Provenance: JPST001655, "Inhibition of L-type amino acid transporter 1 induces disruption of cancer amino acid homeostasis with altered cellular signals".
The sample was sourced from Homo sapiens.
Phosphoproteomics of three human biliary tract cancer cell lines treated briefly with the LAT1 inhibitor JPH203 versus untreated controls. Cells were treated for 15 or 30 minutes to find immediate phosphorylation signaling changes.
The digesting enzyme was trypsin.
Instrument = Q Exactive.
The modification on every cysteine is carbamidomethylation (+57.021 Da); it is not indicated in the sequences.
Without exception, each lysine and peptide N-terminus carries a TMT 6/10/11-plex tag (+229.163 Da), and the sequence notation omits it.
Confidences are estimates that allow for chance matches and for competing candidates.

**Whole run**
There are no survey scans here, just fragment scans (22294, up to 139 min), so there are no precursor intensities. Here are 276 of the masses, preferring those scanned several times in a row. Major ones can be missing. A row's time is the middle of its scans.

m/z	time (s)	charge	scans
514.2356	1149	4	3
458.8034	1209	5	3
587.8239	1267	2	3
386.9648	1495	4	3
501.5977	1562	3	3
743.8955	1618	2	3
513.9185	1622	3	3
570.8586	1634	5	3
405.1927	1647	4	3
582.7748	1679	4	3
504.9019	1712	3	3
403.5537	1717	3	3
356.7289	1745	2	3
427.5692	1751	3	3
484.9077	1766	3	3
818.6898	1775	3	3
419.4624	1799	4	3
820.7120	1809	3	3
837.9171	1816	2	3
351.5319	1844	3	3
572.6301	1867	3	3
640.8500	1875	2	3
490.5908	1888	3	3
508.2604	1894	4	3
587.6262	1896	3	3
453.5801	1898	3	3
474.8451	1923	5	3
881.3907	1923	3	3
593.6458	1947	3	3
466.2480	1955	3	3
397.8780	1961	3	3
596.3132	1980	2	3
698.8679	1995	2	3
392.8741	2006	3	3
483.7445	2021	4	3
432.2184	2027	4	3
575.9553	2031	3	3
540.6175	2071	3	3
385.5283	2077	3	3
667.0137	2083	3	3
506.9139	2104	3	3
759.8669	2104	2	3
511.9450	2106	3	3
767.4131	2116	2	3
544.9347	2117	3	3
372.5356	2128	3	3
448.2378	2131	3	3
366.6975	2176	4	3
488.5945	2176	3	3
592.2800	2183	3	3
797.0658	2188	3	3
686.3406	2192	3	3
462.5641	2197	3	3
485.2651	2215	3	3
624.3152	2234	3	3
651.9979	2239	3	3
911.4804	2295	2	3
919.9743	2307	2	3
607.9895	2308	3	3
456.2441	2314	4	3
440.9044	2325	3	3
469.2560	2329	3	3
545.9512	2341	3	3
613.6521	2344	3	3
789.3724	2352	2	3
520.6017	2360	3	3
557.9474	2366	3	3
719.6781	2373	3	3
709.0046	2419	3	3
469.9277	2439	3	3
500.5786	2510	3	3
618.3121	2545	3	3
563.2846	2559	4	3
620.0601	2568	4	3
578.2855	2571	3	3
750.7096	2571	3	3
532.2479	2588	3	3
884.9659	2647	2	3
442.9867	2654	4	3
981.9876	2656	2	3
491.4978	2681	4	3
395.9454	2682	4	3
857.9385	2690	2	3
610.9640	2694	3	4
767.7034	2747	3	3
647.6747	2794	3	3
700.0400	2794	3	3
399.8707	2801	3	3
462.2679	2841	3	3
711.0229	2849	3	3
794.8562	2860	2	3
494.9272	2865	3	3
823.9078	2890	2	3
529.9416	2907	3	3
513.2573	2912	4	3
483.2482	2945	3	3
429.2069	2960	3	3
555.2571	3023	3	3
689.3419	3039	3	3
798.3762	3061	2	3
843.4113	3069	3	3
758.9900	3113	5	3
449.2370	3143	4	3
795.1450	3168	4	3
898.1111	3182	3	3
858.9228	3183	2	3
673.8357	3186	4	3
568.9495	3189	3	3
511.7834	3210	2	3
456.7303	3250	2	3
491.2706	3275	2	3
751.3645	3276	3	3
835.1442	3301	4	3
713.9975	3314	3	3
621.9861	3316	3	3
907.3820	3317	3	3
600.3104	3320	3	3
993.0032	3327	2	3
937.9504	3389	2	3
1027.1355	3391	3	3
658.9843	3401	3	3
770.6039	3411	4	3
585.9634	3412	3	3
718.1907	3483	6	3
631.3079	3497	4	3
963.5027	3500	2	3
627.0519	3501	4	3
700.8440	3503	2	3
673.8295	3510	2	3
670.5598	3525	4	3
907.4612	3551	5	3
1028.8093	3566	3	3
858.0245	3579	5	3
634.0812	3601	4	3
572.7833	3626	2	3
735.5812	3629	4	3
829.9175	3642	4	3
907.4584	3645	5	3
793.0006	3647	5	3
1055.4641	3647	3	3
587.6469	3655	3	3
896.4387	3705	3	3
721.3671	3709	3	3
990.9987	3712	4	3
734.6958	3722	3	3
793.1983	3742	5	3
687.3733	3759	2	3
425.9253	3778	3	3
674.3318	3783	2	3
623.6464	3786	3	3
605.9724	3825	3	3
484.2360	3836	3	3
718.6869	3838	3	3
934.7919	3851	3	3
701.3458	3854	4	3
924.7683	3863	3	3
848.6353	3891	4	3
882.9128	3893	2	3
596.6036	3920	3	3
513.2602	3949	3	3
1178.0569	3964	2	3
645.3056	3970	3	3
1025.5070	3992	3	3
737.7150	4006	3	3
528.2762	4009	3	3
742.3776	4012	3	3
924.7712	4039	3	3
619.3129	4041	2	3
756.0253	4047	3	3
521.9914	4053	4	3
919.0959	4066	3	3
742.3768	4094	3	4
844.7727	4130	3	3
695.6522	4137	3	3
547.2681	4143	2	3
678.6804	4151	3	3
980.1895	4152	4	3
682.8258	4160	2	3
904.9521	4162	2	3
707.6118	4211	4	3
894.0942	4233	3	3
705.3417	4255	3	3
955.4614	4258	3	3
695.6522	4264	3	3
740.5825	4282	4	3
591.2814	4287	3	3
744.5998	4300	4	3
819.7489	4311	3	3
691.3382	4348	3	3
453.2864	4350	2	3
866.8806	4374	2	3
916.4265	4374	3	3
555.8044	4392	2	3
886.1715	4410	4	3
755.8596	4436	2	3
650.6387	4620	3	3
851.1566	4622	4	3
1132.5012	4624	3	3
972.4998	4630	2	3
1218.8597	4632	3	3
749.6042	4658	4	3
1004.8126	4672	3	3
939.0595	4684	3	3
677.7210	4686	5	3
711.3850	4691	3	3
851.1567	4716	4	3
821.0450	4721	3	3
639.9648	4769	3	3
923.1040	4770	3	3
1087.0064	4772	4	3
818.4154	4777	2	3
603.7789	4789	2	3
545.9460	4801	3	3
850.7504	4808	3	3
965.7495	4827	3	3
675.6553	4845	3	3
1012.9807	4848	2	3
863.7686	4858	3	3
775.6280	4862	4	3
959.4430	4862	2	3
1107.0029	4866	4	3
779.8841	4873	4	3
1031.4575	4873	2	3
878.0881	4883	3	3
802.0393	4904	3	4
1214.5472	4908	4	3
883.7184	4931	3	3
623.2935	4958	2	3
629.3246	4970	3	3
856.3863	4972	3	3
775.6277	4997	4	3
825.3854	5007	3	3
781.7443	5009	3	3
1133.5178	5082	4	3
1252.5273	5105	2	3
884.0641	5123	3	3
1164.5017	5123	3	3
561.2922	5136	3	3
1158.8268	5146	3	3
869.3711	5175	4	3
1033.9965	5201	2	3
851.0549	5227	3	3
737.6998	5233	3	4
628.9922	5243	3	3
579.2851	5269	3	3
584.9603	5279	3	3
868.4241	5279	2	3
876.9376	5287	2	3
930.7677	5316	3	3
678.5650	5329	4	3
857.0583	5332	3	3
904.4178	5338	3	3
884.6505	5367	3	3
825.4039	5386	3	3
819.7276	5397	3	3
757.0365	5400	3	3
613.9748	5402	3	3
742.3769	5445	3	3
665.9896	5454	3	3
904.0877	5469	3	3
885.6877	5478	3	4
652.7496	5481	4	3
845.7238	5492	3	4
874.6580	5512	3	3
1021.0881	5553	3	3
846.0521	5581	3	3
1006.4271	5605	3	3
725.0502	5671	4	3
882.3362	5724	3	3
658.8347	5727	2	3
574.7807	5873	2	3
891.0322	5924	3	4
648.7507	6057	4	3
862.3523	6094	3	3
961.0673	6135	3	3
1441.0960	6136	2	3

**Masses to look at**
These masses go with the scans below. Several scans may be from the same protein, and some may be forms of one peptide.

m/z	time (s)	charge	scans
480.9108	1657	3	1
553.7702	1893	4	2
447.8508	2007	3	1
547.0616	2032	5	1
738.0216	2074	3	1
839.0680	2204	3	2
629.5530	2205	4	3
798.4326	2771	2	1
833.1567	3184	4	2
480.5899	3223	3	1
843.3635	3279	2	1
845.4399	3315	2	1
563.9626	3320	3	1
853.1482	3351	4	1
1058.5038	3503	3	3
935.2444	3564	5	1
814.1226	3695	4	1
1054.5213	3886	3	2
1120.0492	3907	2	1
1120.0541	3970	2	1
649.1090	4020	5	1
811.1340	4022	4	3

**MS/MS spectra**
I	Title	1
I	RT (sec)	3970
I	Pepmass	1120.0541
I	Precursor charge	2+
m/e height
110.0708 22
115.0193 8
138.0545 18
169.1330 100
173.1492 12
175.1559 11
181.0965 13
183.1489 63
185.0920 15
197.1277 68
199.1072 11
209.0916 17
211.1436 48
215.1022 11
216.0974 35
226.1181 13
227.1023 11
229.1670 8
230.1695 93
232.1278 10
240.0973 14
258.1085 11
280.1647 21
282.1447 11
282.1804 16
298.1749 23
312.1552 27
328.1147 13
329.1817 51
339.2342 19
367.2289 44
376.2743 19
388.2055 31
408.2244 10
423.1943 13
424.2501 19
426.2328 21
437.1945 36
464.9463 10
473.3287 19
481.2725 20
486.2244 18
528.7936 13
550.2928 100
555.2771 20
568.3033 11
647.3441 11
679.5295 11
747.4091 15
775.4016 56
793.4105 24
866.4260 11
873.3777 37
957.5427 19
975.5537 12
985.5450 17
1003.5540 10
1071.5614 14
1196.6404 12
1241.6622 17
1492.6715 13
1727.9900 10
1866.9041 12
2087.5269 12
Assigned peaks: H immonium = 110.0708; y2-NH3 = 215.1022; intact tag = 230.1695; y2 = 232.1278; int. PLS-H2O = 280.1647; int. PLA = 282.1804; int. PLS = 298.1749; y3-NH3 = 312.1552; y3 = 329.1817; a1 = 339.2342; b1 = 367.2289; b2 = 424.2501; int. PLSQ = 426.2328; b3 = 481.2725; b9-H3PO4++ = 528.7936; b4-H3PO4 = 550.2928; int. PLSQE = 555.2771; b5-H3PO4 = 647.3441; b6-H3PO4 = 775.4016; y8-NH3 = 866.4260; b6 = 873.3777; b8-H3PO4 = 985.5450
Peptide: HGGS(ph)PQPLATTPLSQEPVN
Confidence: 0.90
Source protein: Serine/arginine repetitive matrix protein 2 (SRRM2, Q9UQ35)

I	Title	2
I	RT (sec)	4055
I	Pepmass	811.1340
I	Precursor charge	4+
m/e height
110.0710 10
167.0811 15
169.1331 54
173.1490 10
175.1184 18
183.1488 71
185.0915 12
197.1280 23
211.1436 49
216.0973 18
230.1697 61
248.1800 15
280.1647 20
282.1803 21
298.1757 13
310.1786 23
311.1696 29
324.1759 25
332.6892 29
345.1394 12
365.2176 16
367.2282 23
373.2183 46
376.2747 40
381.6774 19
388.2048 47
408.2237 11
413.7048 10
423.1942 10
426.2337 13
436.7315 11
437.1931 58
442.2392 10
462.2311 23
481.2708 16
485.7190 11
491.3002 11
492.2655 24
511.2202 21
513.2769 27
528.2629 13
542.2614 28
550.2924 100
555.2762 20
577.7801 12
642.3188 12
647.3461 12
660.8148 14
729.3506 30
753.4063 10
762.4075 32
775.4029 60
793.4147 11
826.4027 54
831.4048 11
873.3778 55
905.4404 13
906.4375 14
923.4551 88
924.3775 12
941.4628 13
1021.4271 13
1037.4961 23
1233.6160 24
Against scan 1, the neutral mass is about 1002.41 Da heavier. Shared peaks include that scan's b1, b3 and b6.
Assigned peaks: H immonium = 110.0710; int. PS-H2O = 167.0811; int. PV-CO = 169.1331; y1 = 175.1184; int. PL-CO = 183.1488; int. PS = 185.0915; int. PV = 197.1280; int. PL = 211.1436; int. SQ = 216.0973; intact tag = 230.1697; int. PLS-H2O = 280.1647; int. PLA = 282.1803; int. PLS = 298.1757; int. PVN = 311.1696; b5-H3PO4++ = 324.1759; int. SQE = 345.1394; b1 = 367.2282; y3 = 373.2183; b6-H3PO4++ = 388.2048; int. PVNP = 408.2237; y8-H3PO4++ = 413.7048; int. PLSQ = 426.2337; b7-H3PO4++ = 436.7315; b6++ = 437.1931; y4-H3PO4 = 442.2392; y9-H3PO4++ = 462.2311; b3 = 481.2708; b7++ = 485.7190; y9++ = 511.2202; y5-H3PO4 = 513.2769; b8++ = 542.2614; b4-H3PO4 = 550.2924; int. PLSQE = 555.2762; b9++ = 577.7801; y6-H3PO4 = 642.3188; b5-H3PO4 = 647.3461; y7-H3PO4 = 729.3506; b6-H3PO4 = 775.4029; y8-H3PO4 = 826.4027; b6 = 873.3778; y9-H3PO4 = 923.4551; y8 = 924.3775; y9 = 1021.4271; y10-H3PO4 = 1037.4961; y12-H3PO4 = 1233.6160
Peptide: HGGS(ph)PQPLATTPLSQEPVNPPSEAS(ph)PTR
Confidence: 0.99
Source protein: Serine/arginine repetitive matrix protein 2 (SRRM2, Q9UQ35)

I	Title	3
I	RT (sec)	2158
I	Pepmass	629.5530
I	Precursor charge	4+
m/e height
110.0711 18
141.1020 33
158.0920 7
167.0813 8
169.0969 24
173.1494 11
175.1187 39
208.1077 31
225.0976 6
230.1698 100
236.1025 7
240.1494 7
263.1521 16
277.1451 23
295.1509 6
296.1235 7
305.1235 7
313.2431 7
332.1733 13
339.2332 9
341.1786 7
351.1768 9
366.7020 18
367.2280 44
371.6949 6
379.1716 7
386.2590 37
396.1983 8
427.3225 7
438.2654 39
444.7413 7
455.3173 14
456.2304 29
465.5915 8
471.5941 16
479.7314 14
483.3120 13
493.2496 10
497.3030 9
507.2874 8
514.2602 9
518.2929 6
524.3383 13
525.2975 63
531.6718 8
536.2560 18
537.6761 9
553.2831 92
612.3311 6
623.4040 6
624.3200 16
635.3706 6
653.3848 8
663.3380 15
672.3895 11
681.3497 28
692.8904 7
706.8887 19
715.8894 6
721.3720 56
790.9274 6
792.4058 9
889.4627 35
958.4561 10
Assigned peaks: H immonium = 110.0711; int. PA-CO = 141.1020; y1-NH3 = 158.0920; int. PA = 169.0969; y1 = 175.1187; int. SH = 225.0976; intact tag = 230.1698; b3++ = 263.1521; y5++ = 277.1451; y2-NH3 = 295.1509; a1 = 339.2332; b5-H3PO4++ = 341.1786; b1 = 367.2280; int. PGSH = 379.1716; int. PK-CO = 427.3225; b2 = 438.2654; int. PK = 455.3173; y4 = 456.2304; a3 = 497.3030; b3-H2O = 507.2874; b3 = 525.2975; y5-NH3 = 536.2560; y5 = 553.2831; b4 = 612.3311; int. PKPA = 623.4040; y6 = 624.3200; y11++ = 672.3895; b5-H3PO4 = 681.3497; y7 = 721.3720; y8 = 792.4058; y9 = 889.4627
Peptide: HASSS(ph)PES(ph)PKPAPAPGSHR
Confidence: 0.95
Source protein: Serine/arginine repetitive matrix protein 2 (SRRM2, Q9UQ35)

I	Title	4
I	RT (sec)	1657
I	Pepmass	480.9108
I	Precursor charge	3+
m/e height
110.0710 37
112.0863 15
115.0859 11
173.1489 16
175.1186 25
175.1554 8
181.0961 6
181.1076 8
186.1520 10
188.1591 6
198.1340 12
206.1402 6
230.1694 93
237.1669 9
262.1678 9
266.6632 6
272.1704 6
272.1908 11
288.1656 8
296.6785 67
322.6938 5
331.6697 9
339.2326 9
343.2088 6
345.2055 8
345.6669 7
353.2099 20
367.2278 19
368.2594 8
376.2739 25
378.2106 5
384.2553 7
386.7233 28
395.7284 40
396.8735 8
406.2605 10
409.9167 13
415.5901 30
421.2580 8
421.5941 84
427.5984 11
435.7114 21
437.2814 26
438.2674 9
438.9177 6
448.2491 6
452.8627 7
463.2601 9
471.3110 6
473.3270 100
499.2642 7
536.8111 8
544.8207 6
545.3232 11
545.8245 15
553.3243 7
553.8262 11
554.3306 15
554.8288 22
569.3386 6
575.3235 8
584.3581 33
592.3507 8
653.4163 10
Assigned peaks: H immonium = 110.0710; R-NH3 immonium = 112.0863; intact tag = 230.1694; y2++ = 237.1669; b2++ = 262.1678; b3-H3PO4++ = 296.6785; a1 = 339.2326; b4-H3PO4++ = 345.2055; b3++ = 345.6669; b1 = 367.2278; y1 = 376.2739; b5-H3PO4++ = 435.7114; precursor-H3PO4+++ = 448.2491; y2 = 473.3270; b3-H3PO4 = 592.3507; y4-H3PO4 = 653.4163
Peptide: HRS(ph)PT(ph)PK
Confidence: 0.99
Source protein: Serine/arginine repetitive matrix protein 2 (SRRM2, Q9UQ35)

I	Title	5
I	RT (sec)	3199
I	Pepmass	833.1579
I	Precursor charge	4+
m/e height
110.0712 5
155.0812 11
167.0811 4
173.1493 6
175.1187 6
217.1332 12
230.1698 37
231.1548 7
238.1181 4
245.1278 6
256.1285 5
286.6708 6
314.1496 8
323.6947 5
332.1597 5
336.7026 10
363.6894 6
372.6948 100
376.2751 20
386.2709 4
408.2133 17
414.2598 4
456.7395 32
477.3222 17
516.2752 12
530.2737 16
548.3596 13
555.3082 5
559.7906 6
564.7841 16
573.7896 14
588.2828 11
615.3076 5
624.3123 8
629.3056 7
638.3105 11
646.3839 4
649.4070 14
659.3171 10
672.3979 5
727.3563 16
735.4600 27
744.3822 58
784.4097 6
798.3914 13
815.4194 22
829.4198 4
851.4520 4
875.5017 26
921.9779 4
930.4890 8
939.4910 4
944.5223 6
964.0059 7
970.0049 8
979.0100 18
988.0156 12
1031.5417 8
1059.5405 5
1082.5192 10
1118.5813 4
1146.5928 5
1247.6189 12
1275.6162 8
Assigned peaks: int. PG = 155.0812; int. PF-CO = 217.1332; intact tag = 230.1698; int. PGT-H2O = 238.1181; int. PF = 245.1278; int. PGT = 256.1285; b3++ = 286.6708; int. PFS-H2O = 314.1496; int. PFS = 332.1597; b5-H2O++ = 363.6894; b5++ = 372.6948; y1 = 376.2751; b1 = 386.2709; b6++ = 408.2133; b7++ = 456.7395; y2 = 477.3222; b8++ = 530.2737; y3 = 548.3596; b3-NH3 = 555.3082; b9-H2O++ = 564.7841; b9++ = 573.7896; b10-H2O++ = 629.3056; b10++ = 638.3105; y4 = 649.4070; b5-NH3 = 727.3563; b5 = 744.3822; b6-NH3 = 798.3914; b6 = 815.4194; y14-H3PO4++ = 851.4520; y6 = 875.5017; y16-H3PO4++ = 930.4890; y7-H3PO4 = 944.5223; y17-H3PO4++ = 979.0100; a8 = 1031.5417; b8 = 1059.5405; a10 = 1247.6189; b10 = 1275.6162
Peptide: RGEGDAPFSEPGTTSTQRPSS(ph)PETATK
Confidence: 0.75
Lower-ranked matches: RGEGDAPFSEPGTTSTQRPS(ph)SPETATK (prob. 0.10); RGEGDAPFSEPGTTS(ph)TQRPSSPETATK (prob. 0.05)
Source protein: Serine/arginine repetitive matrix protein 2 (SRRM2, Q9UQ35)

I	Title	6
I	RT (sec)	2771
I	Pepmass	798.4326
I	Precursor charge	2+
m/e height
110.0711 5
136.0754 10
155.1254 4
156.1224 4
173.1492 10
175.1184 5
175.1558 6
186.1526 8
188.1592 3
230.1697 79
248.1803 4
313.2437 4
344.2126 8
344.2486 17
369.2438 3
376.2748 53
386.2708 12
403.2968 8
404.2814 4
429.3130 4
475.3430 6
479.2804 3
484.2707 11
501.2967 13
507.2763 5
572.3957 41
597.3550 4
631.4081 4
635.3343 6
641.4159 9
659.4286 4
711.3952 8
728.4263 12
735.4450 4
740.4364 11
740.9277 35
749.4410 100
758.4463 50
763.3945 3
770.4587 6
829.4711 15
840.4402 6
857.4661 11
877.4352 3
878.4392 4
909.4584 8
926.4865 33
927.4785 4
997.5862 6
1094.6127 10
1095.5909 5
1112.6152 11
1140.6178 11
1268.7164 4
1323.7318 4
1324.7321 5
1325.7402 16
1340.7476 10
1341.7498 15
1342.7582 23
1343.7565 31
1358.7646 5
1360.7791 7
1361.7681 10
Assigned peaks: intact tag = 230.1697; y1 = 376.2748; b1 = 386.2708; y2 = 475.3430; b2-NH3 = 484.2707; b2 = 501.2967; y3 = 572.3957; b3-NH3 = 597.3550; y4-H3PO4 = 641.4159; b4-NH3 = 711.3952; b4 = 728.4263; precursor-H3PO4++ = 749.4410; y5-H3PO4 = 770.4587; a5 = 829.4711; b5-NH3 = 840.4402; b5 = 857.4661; b6-H3PO4 = 926.4865; y7-H3PO4 = 997.5862; y8-H3PO4 = 1112.6152
Peptide: RDLNES(ph)PVK
Confidence: 0.99
Source protein: BRCA1-A complex subunit RAP80 (UIMC1, Q96RL1)

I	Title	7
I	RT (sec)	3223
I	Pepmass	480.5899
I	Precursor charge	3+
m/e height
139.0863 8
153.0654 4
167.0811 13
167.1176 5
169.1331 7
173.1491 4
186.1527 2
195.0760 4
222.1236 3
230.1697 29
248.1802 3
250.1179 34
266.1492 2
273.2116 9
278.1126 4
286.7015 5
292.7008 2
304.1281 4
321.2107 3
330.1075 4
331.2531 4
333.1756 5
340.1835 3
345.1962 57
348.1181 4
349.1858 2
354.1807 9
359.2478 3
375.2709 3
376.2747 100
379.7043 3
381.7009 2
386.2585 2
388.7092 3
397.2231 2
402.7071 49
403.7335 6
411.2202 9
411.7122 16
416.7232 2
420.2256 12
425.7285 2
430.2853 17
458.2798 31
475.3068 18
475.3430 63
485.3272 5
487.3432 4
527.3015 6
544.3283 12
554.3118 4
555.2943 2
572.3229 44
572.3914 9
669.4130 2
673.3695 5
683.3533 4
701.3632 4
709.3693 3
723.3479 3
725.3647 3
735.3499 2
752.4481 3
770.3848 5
Relative to scan 6, this peptide measures about 156.10 Da lighter. Recurring here: scan 6's y1, y2 and y3. Moved by the same mass: scan 6's b2 to 345.1962 (b1 here), b4 to 572.3229 (b3 here), b5 to 701.3632 (b4 here).
Assigned peaks: intact tag = 230.1697; y3++ = 286.7015; y4-H3PO4++ = 321.2107; b1 = 345.1962; y1-NH3 = 359.2478; y1 = 376.2747; a2 = 430.2853; b2 = 458.2798; y2 = 475.3430; a3 = 544.3283; b3-H2O = 554.3118; b3-NH3 = 555.2943; b3 = 572.3229; y3 = 572.3914; a4 = 673.3695; b4-H2O = 683.3533; b4 = 701.3632; b5-H3PO4 = 770.3848
Peptide: DLNES(ph)PVK
Confidence: 0.99
Source protein: BRCA1-A complex subunit RAP80 (UIMC1, Q96RL1)

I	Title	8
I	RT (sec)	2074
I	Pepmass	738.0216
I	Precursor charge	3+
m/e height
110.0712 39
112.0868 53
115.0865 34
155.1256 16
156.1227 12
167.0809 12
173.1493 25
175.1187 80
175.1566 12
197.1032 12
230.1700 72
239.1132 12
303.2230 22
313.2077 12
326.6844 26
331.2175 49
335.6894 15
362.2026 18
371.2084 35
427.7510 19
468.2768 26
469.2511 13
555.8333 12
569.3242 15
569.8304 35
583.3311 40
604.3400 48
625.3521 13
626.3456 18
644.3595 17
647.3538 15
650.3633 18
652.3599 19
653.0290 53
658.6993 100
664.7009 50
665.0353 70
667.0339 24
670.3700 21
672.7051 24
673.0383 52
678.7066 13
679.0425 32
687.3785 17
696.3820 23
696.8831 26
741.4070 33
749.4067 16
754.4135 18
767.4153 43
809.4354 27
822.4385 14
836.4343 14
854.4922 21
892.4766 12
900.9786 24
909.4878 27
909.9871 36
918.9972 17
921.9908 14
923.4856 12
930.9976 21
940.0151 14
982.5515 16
Assigned peaks: H immonium = 110.0712; R-NH3 immonium = 112.0868; y1 = 175.1187; intact tag = 230.1700; a1 = 303.2230; y2-H2O = 313.2077; b4-H2O++ = 326.6844; b1 = 331.2175; b4++ = 335.6894; b5-H2O++ = 362.2026; b5++ = 371.2084; b6++ = 427.7510; b2 = 468.2768; b3 = 569.3242; b9++ = 569.8304; b10-H3PO4++ = 604.3400; y6-H3PO4 = 625.3521; b4-H2O = 652.3599; b4 = 670.3700; b12-H3PO4++ = 696.3820; b12-H3PO4++ M+1 = 696.8831; b5 = 741.4070; y8-H3PO4 = 809.4354; b6 = 854.4922; b8 = 982.5515
Peptide: THTTALAGRS(ph)PSPAS(ph)GRR
Confidence: 0.45
Lower-ranked matches: THTTALAGRS(ph)PS(ph)PASGRR (prob. 0.35); THTTALAGRSPS(ph)PAS(ph)GRR (prob. 0.10)
Source protein: Serine/arginine repetitive matrix protein 2 (SRRM2, Q9UQ35)

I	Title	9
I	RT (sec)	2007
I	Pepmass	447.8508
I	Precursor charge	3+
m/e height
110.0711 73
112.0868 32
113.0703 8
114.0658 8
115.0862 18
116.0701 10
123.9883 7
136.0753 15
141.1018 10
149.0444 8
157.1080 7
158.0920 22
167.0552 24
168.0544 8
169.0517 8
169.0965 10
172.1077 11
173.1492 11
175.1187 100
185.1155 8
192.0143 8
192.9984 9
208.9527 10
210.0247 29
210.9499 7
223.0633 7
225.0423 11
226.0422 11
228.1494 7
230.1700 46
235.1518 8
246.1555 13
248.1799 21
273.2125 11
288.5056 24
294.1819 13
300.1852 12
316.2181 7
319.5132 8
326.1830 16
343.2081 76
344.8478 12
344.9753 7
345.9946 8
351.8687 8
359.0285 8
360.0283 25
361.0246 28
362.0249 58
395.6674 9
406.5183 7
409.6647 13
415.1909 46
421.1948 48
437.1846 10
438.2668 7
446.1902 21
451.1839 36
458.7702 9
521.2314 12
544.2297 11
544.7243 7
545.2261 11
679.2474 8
Assigned peaks: none
Peptide: none found

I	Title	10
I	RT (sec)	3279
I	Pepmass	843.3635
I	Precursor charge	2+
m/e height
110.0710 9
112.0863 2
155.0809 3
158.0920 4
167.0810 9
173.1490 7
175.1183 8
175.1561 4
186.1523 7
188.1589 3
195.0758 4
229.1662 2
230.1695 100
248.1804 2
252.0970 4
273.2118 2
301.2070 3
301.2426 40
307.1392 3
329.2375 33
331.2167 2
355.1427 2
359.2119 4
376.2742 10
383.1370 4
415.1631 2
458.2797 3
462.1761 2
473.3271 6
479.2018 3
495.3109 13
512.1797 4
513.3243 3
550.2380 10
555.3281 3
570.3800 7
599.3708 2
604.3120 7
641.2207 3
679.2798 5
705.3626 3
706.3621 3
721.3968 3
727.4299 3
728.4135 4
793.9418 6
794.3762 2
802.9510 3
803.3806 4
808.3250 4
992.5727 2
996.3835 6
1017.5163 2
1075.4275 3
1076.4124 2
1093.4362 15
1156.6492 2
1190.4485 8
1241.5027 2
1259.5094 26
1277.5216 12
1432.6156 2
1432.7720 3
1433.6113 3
Assigned peaks: R-NH3 immonium = 112.0863; y1-NH3 = 158.0920; y1 = 175.1183; intact tag = 230.1695; a1 = 301.2426; b1 = 329.2375; int. PGME = 415.1631; y4-NH3 = 462.1761; y4 = 479.2018; b3-H3PO4 = 495.3109; y5 = 550.2380; y6 = 679.2798; precursor-H3PO4++ = 794.3762; y7 = 808.3250; y9 = 996.3835; y10-H2O = 1075.4275; y10-NH3 = 1076.4124; y10 = 1093.4362; y12-H3PO4 = 1259.5094
Peptide: VPS(ph)PGMEEAGCSR
Confidence: 0.99
Source protein: BRCA1-A complex subunit RAP80 (UIMC1, Q96RL1)

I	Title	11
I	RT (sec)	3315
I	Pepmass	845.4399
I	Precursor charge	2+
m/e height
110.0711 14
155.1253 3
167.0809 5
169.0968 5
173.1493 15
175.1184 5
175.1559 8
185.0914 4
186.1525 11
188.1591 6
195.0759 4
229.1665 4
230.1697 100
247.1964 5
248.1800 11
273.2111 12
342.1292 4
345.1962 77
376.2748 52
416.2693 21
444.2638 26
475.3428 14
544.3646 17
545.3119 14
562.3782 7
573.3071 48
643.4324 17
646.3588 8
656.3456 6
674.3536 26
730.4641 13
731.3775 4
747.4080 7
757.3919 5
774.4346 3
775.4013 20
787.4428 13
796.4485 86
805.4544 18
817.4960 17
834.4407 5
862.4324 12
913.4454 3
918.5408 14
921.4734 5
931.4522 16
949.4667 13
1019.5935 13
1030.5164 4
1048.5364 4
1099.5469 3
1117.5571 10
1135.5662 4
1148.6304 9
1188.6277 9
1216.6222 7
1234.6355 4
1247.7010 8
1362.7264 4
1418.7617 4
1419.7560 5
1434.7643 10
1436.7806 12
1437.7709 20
Assigned peaks: intact tag = 230.1697; b1 = 345.1962; y1 = 376.2748; a2 = 416.2693; b2 = 444.2638; y2 = 475.3428; y3-H3PO4 = 544.3646; a3 = 545.3119; b3 = 573.3071; y4-H3PO4 = 643.4324; a4 = 646.3588; b4-H2O = 656.3456; b4 = 674.3536; y5-H3PO4 = 730.4641; a5 = 747.4080; b5-H2O = 757.3919; b5 = 775.4013; precursor-H3PO4++ = 796.4485; y6-H3PO4 = 817.4960; a6 = 834.4407; b6 = 862.4324; y7-H3PO4 = 918.5408; a7 = 921.4734; b7-H2O = 931.4522; b7 = 949.4667; y8-H3PO4 = 1019.5935; b8-H2O = 1030.5164; b8 = 1048.5364; y8-H2O = 1099.5469; y8 = 1117.5571; y9-H3PO4 = 1148.6304; b10-H3PO4 = 1216.6222; y10-H3PO4 = 1247.7010
Peptide: DVETTSSVS(ph)VK
Confidence: 0.99
Source protein: BRCA1-A complex subunit RAP80 (UIMC1, Q96RL1)

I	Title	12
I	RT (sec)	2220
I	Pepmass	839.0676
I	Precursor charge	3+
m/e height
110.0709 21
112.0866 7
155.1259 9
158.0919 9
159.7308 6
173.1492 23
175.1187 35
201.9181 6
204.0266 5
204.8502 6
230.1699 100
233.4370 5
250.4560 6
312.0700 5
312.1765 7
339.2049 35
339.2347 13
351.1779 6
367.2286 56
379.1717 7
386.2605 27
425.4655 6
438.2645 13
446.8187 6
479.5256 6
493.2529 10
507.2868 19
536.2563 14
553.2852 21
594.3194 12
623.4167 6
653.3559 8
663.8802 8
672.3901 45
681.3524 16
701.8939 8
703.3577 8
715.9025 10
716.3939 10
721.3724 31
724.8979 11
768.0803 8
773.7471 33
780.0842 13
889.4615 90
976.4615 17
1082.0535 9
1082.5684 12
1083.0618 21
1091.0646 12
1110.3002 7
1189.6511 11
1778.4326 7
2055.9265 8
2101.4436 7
The same neutral mass as scan 3, in a different charge state. Recurring here: scan 3's b1, b2, y1, y5, y7, y9 and y11++.
Assigned peaks: H immonium = 110.0709; R-NH3 immonium = 112.0866; y1-NH3 = 158.0919; y1 = 175.1187; intact tag = 230.1699; y2 = 312.1765; a1 = 339.2347; b1 = 367.2286; int. PGSH = 379.1717; b2 = 438.2645; b3-H2O = 507.2868; y5-NH3 = 536.2563; y5 = 553.2852; b4-H2O = 594.3194; y11-NH3++ = 663.8802; y11++ = 672.3901; b5-H3PO4 = 681.3524; y7-H2O = 703.3577; y7 = 721.3724; y9 = 889.4615
Peptide: HASSS(ph)PES(ph)PKPAPAPGSHR
Confidence: 0.50
Lower-ranked matches: HASS(ph)SPES(ph)PKPAPAPGSHR (prob. 0.20); HAS(ph)SSPES(ph)PKPAPAPGSHR (prob. 0.20); HASS(ph)S(ph)PESPKPAPAPGSHR (prob. 0.05)
Source protein: Serine/arginine repetitive matrix protein 2 (SRRM2, Q9UQ35)

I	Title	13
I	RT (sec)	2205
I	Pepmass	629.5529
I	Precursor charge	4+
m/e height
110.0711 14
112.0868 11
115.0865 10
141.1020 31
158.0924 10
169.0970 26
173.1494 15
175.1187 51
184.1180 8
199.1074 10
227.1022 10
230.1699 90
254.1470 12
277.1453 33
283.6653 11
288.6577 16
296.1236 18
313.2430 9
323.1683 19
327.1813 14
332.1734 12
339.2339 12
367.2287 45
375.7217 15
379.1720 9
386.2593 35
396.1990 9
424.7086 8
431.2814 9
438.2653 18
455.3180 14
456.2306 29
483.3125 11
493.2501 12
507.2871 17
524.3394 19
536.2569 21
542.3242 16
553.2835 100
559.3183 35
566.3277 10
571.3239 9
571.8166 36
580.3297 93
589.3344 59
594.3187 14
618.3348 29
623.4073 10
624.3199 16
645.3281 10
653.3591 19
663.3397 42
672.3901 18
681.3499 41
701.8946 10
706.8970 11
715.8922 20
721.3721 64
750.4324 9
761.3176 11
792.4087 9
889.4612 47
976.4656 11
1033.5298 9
Same precursor as scan 3. A modification may sit on another residue here, which would move the fragments between the two sites. Recurring here: scan 3's y4, y5, y5++, y6, y7, y8, y9 and y11++.
Assigned peaks: H immonium = 110.0711; R-NH3 immonium = 112.0868; int. PA-CO = 141.1020; y1-NH3 = 158.0924; int. PA = 169.0970; y1 = 175.1187; b1++ = 184.1180; int. PE-CO = 199.1074; int. PE = 227.1022; intact tag = 230.1699; b3-H3PO4++ = 254.1470; y5++ = 277.1453; int. PAPG = 323.1683; a1 = 339.2339; b1 = 367.2287; int. PGSH = 379.1720; b2 = 438.2653; int. PK = 455.3180; y4 = 456.2306; b3-H3PO4 = 507.2871; y5-NH3 = 536.2569; y5 = 553.2835; b4-H3PO4 = 594.3187; int. PKPA = 623.4073; y6 = 624.3199; y11++ = 672.3901; b5-H3PO4 = 681.3499; y12-H3PO4++ = 706.8970; y7 = 721.3721; b5-H2O = 761.3176; y8 = 792.4087; y9 = 889.4612
Peptide: HAS(ph)SSPES(ph)PKPAPAPGSHR
Confidence: 0.75
Lower-ranked matches: HASSS(ph)PES(ph)PKPAPAPGSHR (prob. 0.20)
Source protein: Serine/arginine repetitive matrix protein 2 (SRRM2, Q9UQ35)

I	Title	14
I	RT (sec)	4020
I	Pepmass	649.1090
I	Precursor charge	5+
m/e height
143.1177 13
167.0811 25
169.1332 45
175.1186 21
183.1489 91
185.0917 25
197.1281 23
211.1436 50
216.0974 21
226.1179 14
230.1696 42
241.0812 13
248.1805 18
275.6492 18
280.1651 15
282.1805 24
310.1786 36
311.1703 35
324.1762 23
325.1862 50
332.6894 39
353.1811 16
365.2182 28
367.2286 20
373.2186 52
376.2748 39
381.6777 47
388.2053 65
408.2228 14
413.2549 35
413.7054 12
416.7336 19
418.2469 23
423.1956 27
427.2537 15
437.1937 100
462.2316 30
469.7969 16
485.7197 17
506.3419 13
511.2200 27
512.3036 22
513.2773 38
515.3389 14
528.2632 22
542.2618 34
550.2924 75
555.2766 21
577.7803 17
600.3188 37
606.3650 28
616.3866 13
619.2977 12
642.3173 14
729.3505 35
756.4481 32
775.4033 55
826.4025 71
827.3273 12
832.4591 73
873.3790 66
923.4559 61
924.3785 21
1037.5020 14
Same neutral mass as scan 2, in a different charge state. Shared peaks include scan 2's b6++, b7++, b8++, b9++, y1, y3, y8 and y9++.
Assigned peaks: int. PS-H2O = 167.0811; int. PV-CO = 169.1332; y1 = 175.1186; int. PL-CO = 183.1489; int. PS = 185.0917; int. PV = 197.1281; int. PL = 211.1436; int. SQ = 216.0974; int. PQ = 226.1179; intact tag = 230.1696; b4-H3PO4++ = 275.6492; int. PLA = 282.1805; int. PVN = 311.1703; b5-H3PO4++ = 324.1762; b1 = 367.2286; y3 = 373.2186; b6-H3PO4++ = 388.2053; int. PVNP = 408.2228; y8-H3PO4++ = 413.7054; b6++ = 437.1937; y9-H3PO4++ = 462.2316; b7++ = 485.7197; y9++ = 511.2200; y5-H3PO4 = 513.2773; b8++ = 542.2618; b4-H3PO4 = 550.2924; int. PLSQE = 555.2766; b9++ = 577.7803; b10-H2O++ = 619.2977; y6-H3PO4 = 642.3173; y7-H3PO4 = 729.3505; b6-H3PO4 = 775.4033; y8-H3PO4 = 826.4025; y7 = 827.3273; b6 = 873.3790; y9-H3PO4 = 923.4559; y8 = 924.3785; y10-H3PO4 = 1037.5020
Peptide: HGGS(ph)PQPLATTPLSQEPVNPPSEAS(ph)PTR
Confidence: 0.99
Source protein: Serine/arginine repetitive matrix protein 2 (SRRM2, Q9UQ35)

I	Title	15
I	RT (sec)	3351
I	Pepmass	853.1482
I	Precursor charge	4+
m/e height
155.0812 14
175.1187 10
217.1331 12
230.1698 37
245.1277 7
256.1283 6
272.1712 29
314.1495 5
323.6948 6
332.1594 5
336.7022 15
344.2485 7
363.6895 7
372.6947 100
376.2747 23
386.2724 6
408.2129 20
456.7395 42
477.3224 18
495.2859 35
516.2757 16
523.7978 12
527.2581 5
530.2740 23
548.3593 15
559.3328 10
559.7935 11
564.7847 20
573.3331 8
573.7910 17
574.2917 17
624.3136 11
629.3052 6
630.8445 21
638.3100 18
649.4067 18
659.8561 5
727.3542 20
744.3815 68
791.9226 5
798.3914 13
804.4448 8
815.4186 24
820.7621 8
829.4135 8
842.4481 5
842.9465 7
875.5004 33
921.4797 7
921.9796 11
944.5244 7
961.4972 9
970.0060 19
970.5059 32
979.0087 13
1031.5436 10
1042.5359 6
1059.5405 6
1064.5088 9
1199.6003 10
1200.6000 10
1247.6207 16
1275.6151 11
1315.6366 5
Assigned peaks: int. PG = 155.0812; int. PF-CO = 217.1331; intact tag = 230.1698; int. PF = 245.1277; int. PGT = 256.1283; int. PFS-H2O = 314.1495; int. PFS = 332.1594; b5-H2O++ = 363.6895; b5++ = 372.6947; y1 = 376.2747; b1 = 386.2724; b6++ = 408.2129; b7++ = 456.7395; y2 = 477.3224; y8-H3PO4++ = 516.2757; b8++ = 530.2740; y3 = 548.3593; b9-H2O++ = 564.7847; b9++ = 573.7910; b9++ M+1 = 574.2917; b10-H2O++ = 629.3052; b10++ = 638.3100; y4 = 649.4067; b5-NH3 = 727.3542; b5 = 744.3815; b6-NH3 = 798.3914; b6 = 815.4186; y6 = 875.5004; y7-H3PO4 = 944.5244; a8 = 1031.5436; b8 = 1059.5405; a10 = 1247.6207; b10 = 1275.6151
Peptide: RGEGDAPFSEPGTTS(ph)TQRPSS(ph)PETATK
Confidence: 0.20
Lower-ranked matches: RGEGDAPFSEPGTTSTQRPS(ph)S(ph)PETATK (prob. 0.15); RGEGDAPFSEPGTT(ph)STQRPSS(ph)PETATK (prob. 0.15); RGEGDAPFSEPGTTST(ph)QRPSS(ph)PETATK (prob. 0.15)
Source protein: Serine/arginine repetitive matrix protein 2 (SRRM2, Q9UQ35), if the peptide is right

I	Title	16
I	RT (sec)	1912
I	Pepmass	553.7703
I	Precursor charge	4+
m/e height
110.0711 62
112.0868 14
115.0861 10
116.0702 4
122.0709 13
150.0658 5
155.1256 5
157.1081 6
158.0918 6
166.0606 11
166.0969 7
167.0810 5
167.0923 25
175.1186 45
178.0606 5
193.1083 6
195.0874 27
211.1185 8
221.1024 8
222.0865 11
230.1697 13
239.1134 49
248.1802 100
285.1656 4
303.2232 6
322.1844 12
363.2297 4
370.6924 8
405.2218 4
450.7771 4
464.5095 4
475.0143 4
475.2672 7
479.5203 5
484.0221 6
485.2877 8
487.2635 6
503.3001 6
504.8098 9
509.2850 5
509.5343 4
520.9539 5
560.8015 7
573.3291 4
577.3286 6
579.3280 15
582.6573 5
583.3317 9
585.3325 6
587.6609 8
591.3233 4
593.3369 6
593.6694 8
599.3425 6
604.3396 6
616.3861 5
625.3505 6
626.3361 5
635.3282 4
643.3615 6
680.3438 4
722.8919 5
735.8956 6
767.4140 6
Assigned peaks: H immonium = 110.0711; R-NH3 immonium = 112.0868; y1-H2O = 157.1081; y1-NH3 = 158.0918; y1 = 175.1186; intact tag = 230.1697; b3++ = 285.1656; a1 = 303.2232; y6++ = 322.1844; y8-H3PO4++ = 405.2218; y4 = 475.2672; b10-H3PO4++ = 604.3396; y6-H2O = 625.3505; y6-NH3 = 626.3361; y6 = 643.3615
Peptide: THTTALAGRS(ph)PS(ph)PASGRR
Confidence: 0.50
Lower-ranked matches: T(ph)HTTALAGRSPS(ph)PASGRR (prob. 0.20); THTT(ph)ALAGRSPS(ph)PASGRR (prob. 0.10); THT(ph)TALAGRSPS(ph)PASGRR (prob. 0.05)
Source protein: Serine/arginine repetitive matrix protein 2 (SRRM2, Q9UQ35)

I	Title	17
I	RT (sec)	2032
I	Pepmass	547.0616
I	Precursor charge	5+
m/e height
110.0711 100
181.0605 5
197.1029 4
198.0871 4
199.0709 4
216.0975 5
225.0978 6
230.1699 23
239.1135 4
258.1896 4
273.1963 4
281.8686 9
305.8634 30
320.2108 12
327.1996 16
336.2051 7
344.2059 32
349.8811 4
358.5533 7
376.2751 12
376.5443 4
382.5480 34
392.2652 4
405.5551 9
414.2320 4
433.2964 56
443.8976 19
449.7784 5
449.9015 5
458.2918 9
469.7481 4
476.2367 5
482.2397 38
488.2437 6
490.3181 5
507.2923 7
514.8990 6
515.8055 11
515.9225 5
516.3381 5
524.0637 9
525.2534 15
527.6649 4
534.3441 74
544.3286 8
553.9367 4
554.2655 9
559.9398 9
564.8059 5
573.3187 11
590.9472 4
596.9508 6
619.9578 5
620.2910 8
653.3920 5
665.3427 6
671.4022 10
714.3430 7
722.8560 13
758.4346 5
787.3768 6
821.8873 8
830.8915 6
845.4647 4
Assigned peaks: H immonium = 110.0711; int. SH-CO = 197.1029; int. SQ-H2O = 198.0871; int. SQ = 216.0975; int. SH = 225.0978; intact tag = 230.1699; int. HT = 239.1135; b4+++ = 305.8634; y4-H2O++ = 327.1996; y4++ = 336.2051; b5+++ = 344.2059; y1 = 376.2751; b6+++ = 382.5480; b3-NH3++ = 392.2652; y6-H2O++ = 414.2320; y2 = 433.2964; b4-NH3++ = 449.7784; b4++ = 458.2918; b5-NH3++ = 507.2923; b9+++ = 514.8990; b5++ = 515.8055; y3-H2O = 516.3381; y3 = 534.3441; b6-NH3++ = 564.8059; b6++ = 573.3187; y4-H2O = 653.3920; b8-H3PO4++ = 665.3427; y4 = 671.4022; b9-H3PO4++ = 722.8560; y5 = 758.4346; b10-H3PO4++ = 787.3768; b11-H3PO4++ = 830.8915; y6 = 845.4647
Peptide: GRKDDDS(ph)DDESQSSHTGK
Confidence: 0.99
Source protein: E3 UFM1-protein ligase 1 (UFL1, O94874)

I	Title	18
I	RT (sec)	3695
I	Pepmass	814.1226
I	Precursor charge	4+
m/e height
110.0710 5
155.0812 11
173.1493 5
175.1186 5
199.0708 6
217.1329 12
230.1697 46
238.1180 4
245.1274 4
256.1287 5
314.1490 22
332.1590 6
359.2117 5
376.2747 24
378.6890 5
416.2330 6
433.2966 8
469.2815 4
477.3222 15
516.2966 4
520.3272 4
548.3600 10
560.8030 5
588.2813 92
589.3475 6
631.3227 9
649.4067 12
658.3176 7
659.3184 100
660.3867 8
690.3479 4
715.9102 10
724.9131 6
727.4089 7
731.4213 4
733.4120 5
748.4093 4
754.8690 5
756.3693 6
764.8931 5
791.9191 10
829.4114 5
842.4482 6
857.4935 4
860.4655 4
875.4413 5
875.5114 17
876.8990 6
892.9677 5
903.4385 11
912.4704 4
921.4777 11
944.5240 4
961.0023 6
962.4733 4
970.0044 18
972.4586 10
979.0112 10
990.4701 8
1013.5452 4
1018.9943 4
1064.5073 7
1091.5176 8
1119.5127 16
Assigned peaks: int. PG = 155.0812; int. PF-CO = 217.1329; intact tag = 230.1697; int. PGT-H2O = 238.1180; int. PF = 245.1274; int. PGT = 256.1287; int. PFS-H2O = 314.1490; int. PFS = 332.1590; y1 = 376.2747; b2 = 416.2330; y2 = 477.3222; y3 = 548.3600; b4 = 588.2813; a5 = 631.3227; y4 = 649.4067; b5 = 659.3184; b6 = 756.3693; y6-H2O = 857.4935; a7 = 875.4413; b7 = 903.4385; y7-H3PO4 = 944.5240; a8 = 962.4733; b8-H2O = 972.4586; b8 = 990.4701; y17-H3PO4++ = 1018.9943; a9 = 1091.5176; b9 = 1119.5127
Peptide: GEGDAPFSEPGTTSTQRPS(ph)S(ph)PETATK
Confidence: 0.25
Lower-ranked matches: GEGDAPFSEPGTTS(ph)TQRPSS(ph)PETATK (prob. 0.20); GEGDAPFSEPGTT(ph)STQRPSS(ph)PETATK (prob. 0.15); GEGDAPFSEPGT(ph)TSTQRPSS(ph)PETATK (prob. 0.15)
Source protein: Serine/arginine repetitive matrix protein 2 (SRRM2, Q9UQ35), if the peptide is right

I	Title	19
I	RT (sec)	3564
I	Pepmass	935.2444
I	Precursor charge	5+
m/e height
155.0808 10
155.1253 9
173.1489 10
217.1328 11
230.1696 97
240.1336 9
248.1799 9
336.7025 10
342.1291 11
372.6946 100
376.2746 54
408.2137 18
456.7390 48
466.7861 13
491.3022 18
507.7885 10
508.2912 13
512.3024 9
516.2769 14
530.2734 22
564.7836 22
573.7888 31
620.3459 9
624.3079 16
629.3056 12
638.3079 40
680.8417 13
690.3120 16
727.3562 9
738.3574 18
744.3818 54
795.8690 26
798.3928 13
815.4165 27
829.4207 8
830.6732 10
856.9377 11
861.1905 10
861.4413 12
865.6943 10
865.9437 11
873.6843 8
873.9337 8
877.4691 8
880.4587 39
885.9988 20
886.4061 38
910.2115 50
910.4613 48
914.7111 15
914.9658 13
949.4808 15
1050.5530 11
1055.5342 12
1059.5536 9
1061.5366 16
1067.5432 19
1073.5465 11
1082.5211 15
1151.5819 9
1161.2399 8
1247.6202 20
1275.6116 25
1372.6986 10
Assigned peaks: int. PG = 155.0808; intact tag = 230.1696; b5++ = 372.6946; y1 = 376.2746; b6++ = 408.2137; b7++ = 456.7390; y2 = 491.3022; b8++ = 530.2734; b9-H2O++ = 564.7836; b9++ = 573.7888; y3 = 620.3459; b10-H2O++ = 629.3056; b10++ = 638.3079; b5-NH3 = 727.3562; b5 = 744.3818; b6-NH3 = 798.3928; b6 = 815.4165; y5 = 880.4587; y6-H3PO4 = 949.4808; a10 = 1247.6202; b10 = 1275.6116
Peptide: RGEGDAPFSEPGTTSTQRPSS(ph)PETATKQPSS(ph)PYEDK as its M+2 isotope
Confidence: 0.15
Lower-ranked matches: RGEGDAPFSEPGTTSTQRPSSPETATKQPS(ph)S(ph)PYEDK as its M+2 isotope (prob. 0.05); RGEGDAPFSEPGTTSTQRPS(ph)S(ph)PETATKQPSSPYEDK as its M+2 isotope (prob. 0.05)
Source protein: Serine/arginine repetitive matrix protein 2 (SRRM2, Q9UQ35), if the peptide is right

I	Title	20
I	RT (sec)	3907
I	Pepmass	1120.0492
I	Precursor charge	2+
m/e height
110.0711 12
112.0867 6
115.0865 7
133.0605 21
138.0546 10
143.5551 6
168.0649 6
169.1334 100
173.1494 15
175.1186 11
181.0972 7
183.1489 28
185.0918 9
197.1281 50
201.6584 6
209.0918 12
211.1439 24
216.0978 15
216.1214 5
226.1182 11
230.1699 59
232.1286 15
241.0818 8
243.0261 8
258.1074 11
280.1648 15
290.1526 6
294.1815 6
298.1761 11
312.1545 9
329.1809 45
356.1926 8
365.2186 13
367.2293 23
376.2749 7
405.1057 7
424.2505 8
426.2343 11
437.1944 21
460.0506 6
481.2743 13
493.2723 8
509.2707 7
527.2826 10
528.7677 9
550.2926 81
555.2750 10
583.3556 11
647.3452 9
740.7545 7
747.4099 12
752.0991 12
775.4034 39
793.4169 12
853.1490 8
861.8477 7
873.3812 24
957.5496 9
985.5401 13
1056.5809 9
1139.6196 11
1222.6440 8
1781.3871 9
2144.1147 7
Same precursor as scan 1. Recurring here: that scan's b1, b2, b3, b6, y2 and y3.
Assigned peaks: H immonium = 110.0711; y1 = 133.0605; intact tag = 230.1699; y2 = 232.1286; int. PLS-H2O = 280.1648; int. PLS = 298.1761; y3-NH3 = 312.1545; y3 = 329.1809; b1 = 367.2293; b2 = 424.2505; int. PLSQ = 426.2343; b3 = 481.2743; b4-H3PO4 = 550.2926; int. PLSQE = 555.2750; b5-H3PO4 = 647.3452; b6-H3PO4 = 775.4034; b6 = 873.3812; b8-H3PO4 = 985.5401; b9-H3PO4 = 1056.5809
Peptide: HGGS(ph)PQPLATTPLSQEPVN
Confidence: 0.99
Source protein: Serine/arginine repetitive matrix protein 2 (SRRM2, Q9UQ35)

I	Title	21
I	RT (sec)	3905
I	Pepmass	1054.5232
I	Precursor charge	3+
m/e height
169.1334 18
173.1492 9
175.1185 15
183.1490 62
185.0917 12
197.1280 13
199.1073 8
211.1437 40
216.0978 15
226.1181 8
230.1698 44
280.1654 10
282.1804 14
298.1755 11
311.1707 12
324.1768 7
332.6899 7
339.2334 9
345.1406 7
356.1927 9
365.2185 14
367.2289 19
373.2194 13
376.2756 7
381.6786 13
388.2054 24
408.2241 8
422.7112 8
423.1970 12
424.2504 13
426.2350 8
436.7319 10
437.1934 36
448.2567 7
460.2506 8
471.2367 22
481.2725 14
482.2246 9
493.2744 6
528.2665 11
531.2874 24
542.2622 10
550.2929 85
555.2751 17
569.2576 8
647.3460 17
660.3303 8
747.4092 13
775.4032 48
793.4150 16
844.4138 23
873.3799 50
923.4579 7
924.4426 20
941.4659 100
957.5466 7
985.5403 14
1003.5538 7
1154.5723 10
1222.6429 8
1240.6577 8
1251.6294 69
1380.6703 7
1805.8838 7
Against scan 2, the neutral mass is about 79.96 Da lighter. Recurring here: that scan's b1, b3, b6, b6++, b8++, y1 and y3. Shifted by that mass, divided by the ion's charge: scan 2's y8 to 844.4138, y9 to 941.4659, y9++ to 471.2367.
Assigned peaks: int. PV-CO = 169.1334; y1 = 175.1185; int. PL-CO = 183.1490; int. PS = 185.0917; int. PV = 197.1280; int. TP = 199.1073; int. PL = 211.1437; int. SQ = 216.0978; int. PQ = 226.1181; intact tag = 230.1698; int. PLS-H2O = 280.1654; int. PLA = 282.1804; int. PLS = 298.1755; int. PVN = 311.1707; b5-H3PO4++ = 324.1768; a1 = 339.2334; int. SQE = 345.1406; y3-NH3 = 356.1927; b1 = 367.2289; y3 = 373.2194; b6-H3PO4++ = 388.2054; int. PVNP = 408.2241; y8++ = 422.7112; b2 = 424.2504; int. PLSQ = 426.2350; b7-H3PO4++ = 436.7319; b6++ = 437.1934; y4 = 460.2506; y9++ = 471.2367; b3 = 481.2725; int. PPSEA = 482.2246; b8-H3PO4++ = 493.2744; y5 = 531.2874; b8++ = 542.2622; b4-H3PO4 = 550.2929; int. PLSQE = 555.2751; int. PPSEAS = 569.2576; b5-H3PO4 = 647.3460; y6 = 660.3303; b6-H3PO4 = 775.4032; y8 = 844.4138; b6 = 873.3799; y9-H2O = 923.4579; y9-NH3 = 924.4426; y9 = 941.4659; b8-H3PO4 = 985.5403; y12 = 1251.6294; y13 = 1380.6703; y17 = 1805.8838
Peptide: HGGS(ph)PQPLATTPLSQEPVNPPSEASPTR
Confidence: 0.99
Source protein: Serine/arginine repetitive matrix protein 2 (SRRM2, Q9UQ35)

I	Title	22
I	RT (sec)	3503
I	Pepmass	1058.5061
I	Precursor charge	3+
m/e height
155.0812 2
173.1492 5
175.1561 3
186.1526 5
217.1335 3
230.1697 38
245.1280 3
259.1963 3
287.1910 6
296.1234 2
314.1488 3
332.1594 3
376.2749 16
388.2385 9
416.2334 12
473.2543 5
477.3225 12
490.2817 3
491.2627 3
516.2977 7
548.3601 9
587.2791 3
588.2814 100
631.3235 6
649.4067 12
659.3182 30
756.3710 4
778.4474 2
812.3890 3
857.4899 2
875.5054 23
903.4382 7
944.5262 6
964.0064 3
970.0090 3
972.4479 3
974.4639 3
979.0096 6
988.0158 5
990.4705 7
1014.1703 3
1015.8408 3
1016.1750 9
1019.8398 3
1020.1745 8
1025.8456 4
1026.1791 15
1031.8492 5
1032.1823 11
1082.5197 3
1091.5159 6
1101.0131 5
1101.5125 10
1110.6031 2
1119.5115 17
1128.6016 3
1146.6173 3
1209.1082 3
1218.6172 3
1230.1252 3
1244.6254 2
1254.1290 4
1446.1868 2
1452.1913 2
Assigned peaks: int. PG = 155.0812; int. PF-CO = 217.1335; intact tag = 230.1697; int. PF = 245.1280; a1 = 259.1963; b1 = 287.1910; int. PFS-H2O = 314.1488; int. PFS = 332.1594; y1 = 376.2749; a2 = 388.2385; b2 = 416.2334; b3 = 473.2543; y2 = 477.3225; y3 = 548.3601; b4 = 588.2814; a5 = 631.3235; y4 = 649.4067; b5 = 659.3182; b6 = 756.3710; y5 = 778.4474; y6-H2O = 857.4899; y6 = 875.5054; b7 = 903.4382; y7-H3PO4 = 944.5262; b17++ = 974.4639; y17-H3PO4++ = 979.0096; b8 = 990.4705; precursor-H3PO4+++ = 1025.8456; a9 = 1091.5159; b20-H3PO4++ = 1101.0131; b9-H2O = 1101.5125; b9 = 1119.5115; y9-H3PO4 = 1128.6016; y21-H3PO4++ = 1209.1082; y22-H3PO4++ = 1244.6254
Peptide: GEGDAPFSEPGTTSTQRPSS(ph)PETATK
Confidence: 0.85
Source protein: Serine/arginine repetitive matrix protein 2 (SRRM2, Q9UQ35)

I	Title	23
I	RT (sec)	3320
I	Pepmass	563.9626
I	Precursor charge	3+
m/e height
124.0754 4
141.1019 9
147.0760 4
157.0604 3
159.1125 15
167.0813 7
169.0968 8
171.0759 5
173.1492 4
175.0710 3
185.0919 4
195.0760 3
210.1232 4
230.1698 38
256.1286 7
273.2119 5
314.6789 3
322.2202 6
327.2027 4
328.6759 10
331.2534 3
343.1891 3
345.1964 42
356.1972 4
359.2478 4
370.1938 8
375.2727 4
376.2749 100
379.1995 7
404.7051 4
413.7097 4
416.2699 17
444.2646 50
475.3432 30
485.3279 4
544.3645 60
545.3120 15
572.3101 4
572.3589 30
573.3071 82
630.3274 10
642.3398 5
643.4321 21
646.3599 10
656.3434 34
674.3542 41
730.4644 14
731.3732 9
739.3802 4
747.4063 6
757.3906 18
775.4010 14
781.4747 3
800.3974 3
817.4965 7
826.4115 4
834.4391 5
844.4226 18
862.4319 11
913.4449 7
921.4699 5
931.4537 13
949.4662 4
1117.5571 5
The same neutral mass as scan 11, in a different charge state and at about the same time. Recurring here: that scan's b2, b3, b4, b5, b6, b7, y1 and y2.
Assigned peaks: int. SS-CO = 147.0760; int. SS-H2O = 157.0604; int. SS = 175.0710; intact tag = 230.1698; y4-H3PO4++ = 322.2202; b1 = 345.1964; y1-NH3 = 359.2478; y1 = 376.2749; a2 = 416.2699; b2 = 444.2646; y2 = 475.3432; y3-H3PO4 = 544.3645; a3 = 545.3120; b3 = 573.3071; y3 = 642.3398; y4-H3PO4 = 643.4321; a4 = 646.3599; b4-H2O = 656.3434; b4 = 674.3542; y5-H3PO4 = 730.4644; a5 = 747.4063; b5-H2O = 757.3906; b5 = 775.4010; y6-H3PO4 = 817.4965; a6 = 834.4391; b6-H2O = 844.4226; b6 = 862.4319; a7 = 921.4699; b7-H2O = 931.4537; b7 = 949.4662
Peptide: DVETTSSVS(ph)VK
Confidence: 0.99
Source protein: BRCA1-A complex subunit RAP80 (UIMC1, Q96RL1)

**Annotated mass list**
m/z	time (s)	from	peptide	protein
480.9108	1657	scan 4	HRS(ph)PT(ph)PK	SRRM2
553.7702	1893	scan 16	THTTALAGRS(ph)PS(ph)PASGRR (site uncertain)	SRRM2
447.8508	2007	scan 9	unknown	-
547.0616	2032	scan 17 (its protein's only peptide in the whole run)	GRKDDDS(ph)DDESQSSHTGK	UFL1 (rests on one peptide)
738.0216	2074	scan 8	THTTALAGRS(ph)PSPAS(ph)GRR (site uncertain)	SRRM2
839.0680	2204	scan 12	HASSS(ph)PES(ph)PKPAPAPGSHR (site uncertain)	SRRM2
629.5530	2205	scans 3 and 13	HASSS(ph)PES(ph)PKPAPAPGSHR	SRRM2
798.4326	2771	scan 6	RDLNES(ph)PVK	UIMC1
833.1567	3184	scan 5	RGEGDAPFSEPGTTSTQRPSS(ph)PETATK (site uncertain)	SRRM2
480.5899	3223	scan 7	DLNES(ph)PVK	UIMC1
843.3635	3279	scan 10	VPS(ph)PGMEEAGCSR	UIMC1
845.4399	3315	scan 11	DVETTSSVS(ph)VK	UIMC1
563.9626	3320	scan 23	DVETTSSVS(ph)VK	UIMC1
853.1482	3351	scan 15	RGEGDAPFSEPGTTS(ph)TQRPSS(ph)PETATK (only a guess)	SRRM2, if the peptide is right
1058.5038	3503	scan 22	GEGDAPFSEPGTTSTQRPSS(ph)PETATK	SRRM2
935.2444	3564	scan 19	RGEGDAPFSEPGTTSTQRPSS(ph)PETATKQPSS(ph)PYEDK as its M+2 isotope (only a guess)	SRRM2, if the peptide is right
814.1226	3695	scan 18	GEGDAPFSEPGTTSTQRPS(ph)S(ph)PETATK (only a guess)	SRRM2, if the peptide is right
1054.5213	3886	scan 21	HGGS(ph)PQPLATTPLSQEPVNPPSEASPTR	SRRM2
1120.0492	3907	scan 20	HGGS(ph)PQPLATTPLSQEPVN	SRRM2
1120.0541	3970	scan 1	HGGS(ph)PQPLATTPLSQEPVN	SRRM2
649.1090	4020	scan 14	HGGS(ph)PQPLATTPLSQEPVNPPSEAS(ph)PTR	SRRM2
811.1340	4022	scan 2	HGGS(ph)PQPLATTPLSQEPVNPPSEAS(ph)PTR	SRRM2

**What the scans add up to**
- Scans 1, 2, 3, 4, 5, 8, 12, 13, 14, 16, 20, 21 and 22: 7 peptides of Serine/arginine repetitive matrix protein 2 (SRRM2, Q9UQ35). These scans cover residues 229-235, 286-329, 374-401 and 433-451 of its 2752 residues. Scans 15, 18 and 19 may belong here too.
- Scans 6, 7, 10, 11 and 23: 4 peptides of BRCA1-A complex subunit RAP80 (UIMC1, Q96RL1). These scans cover residues 21-31, 651-663 and 672-680 of its 719 residues.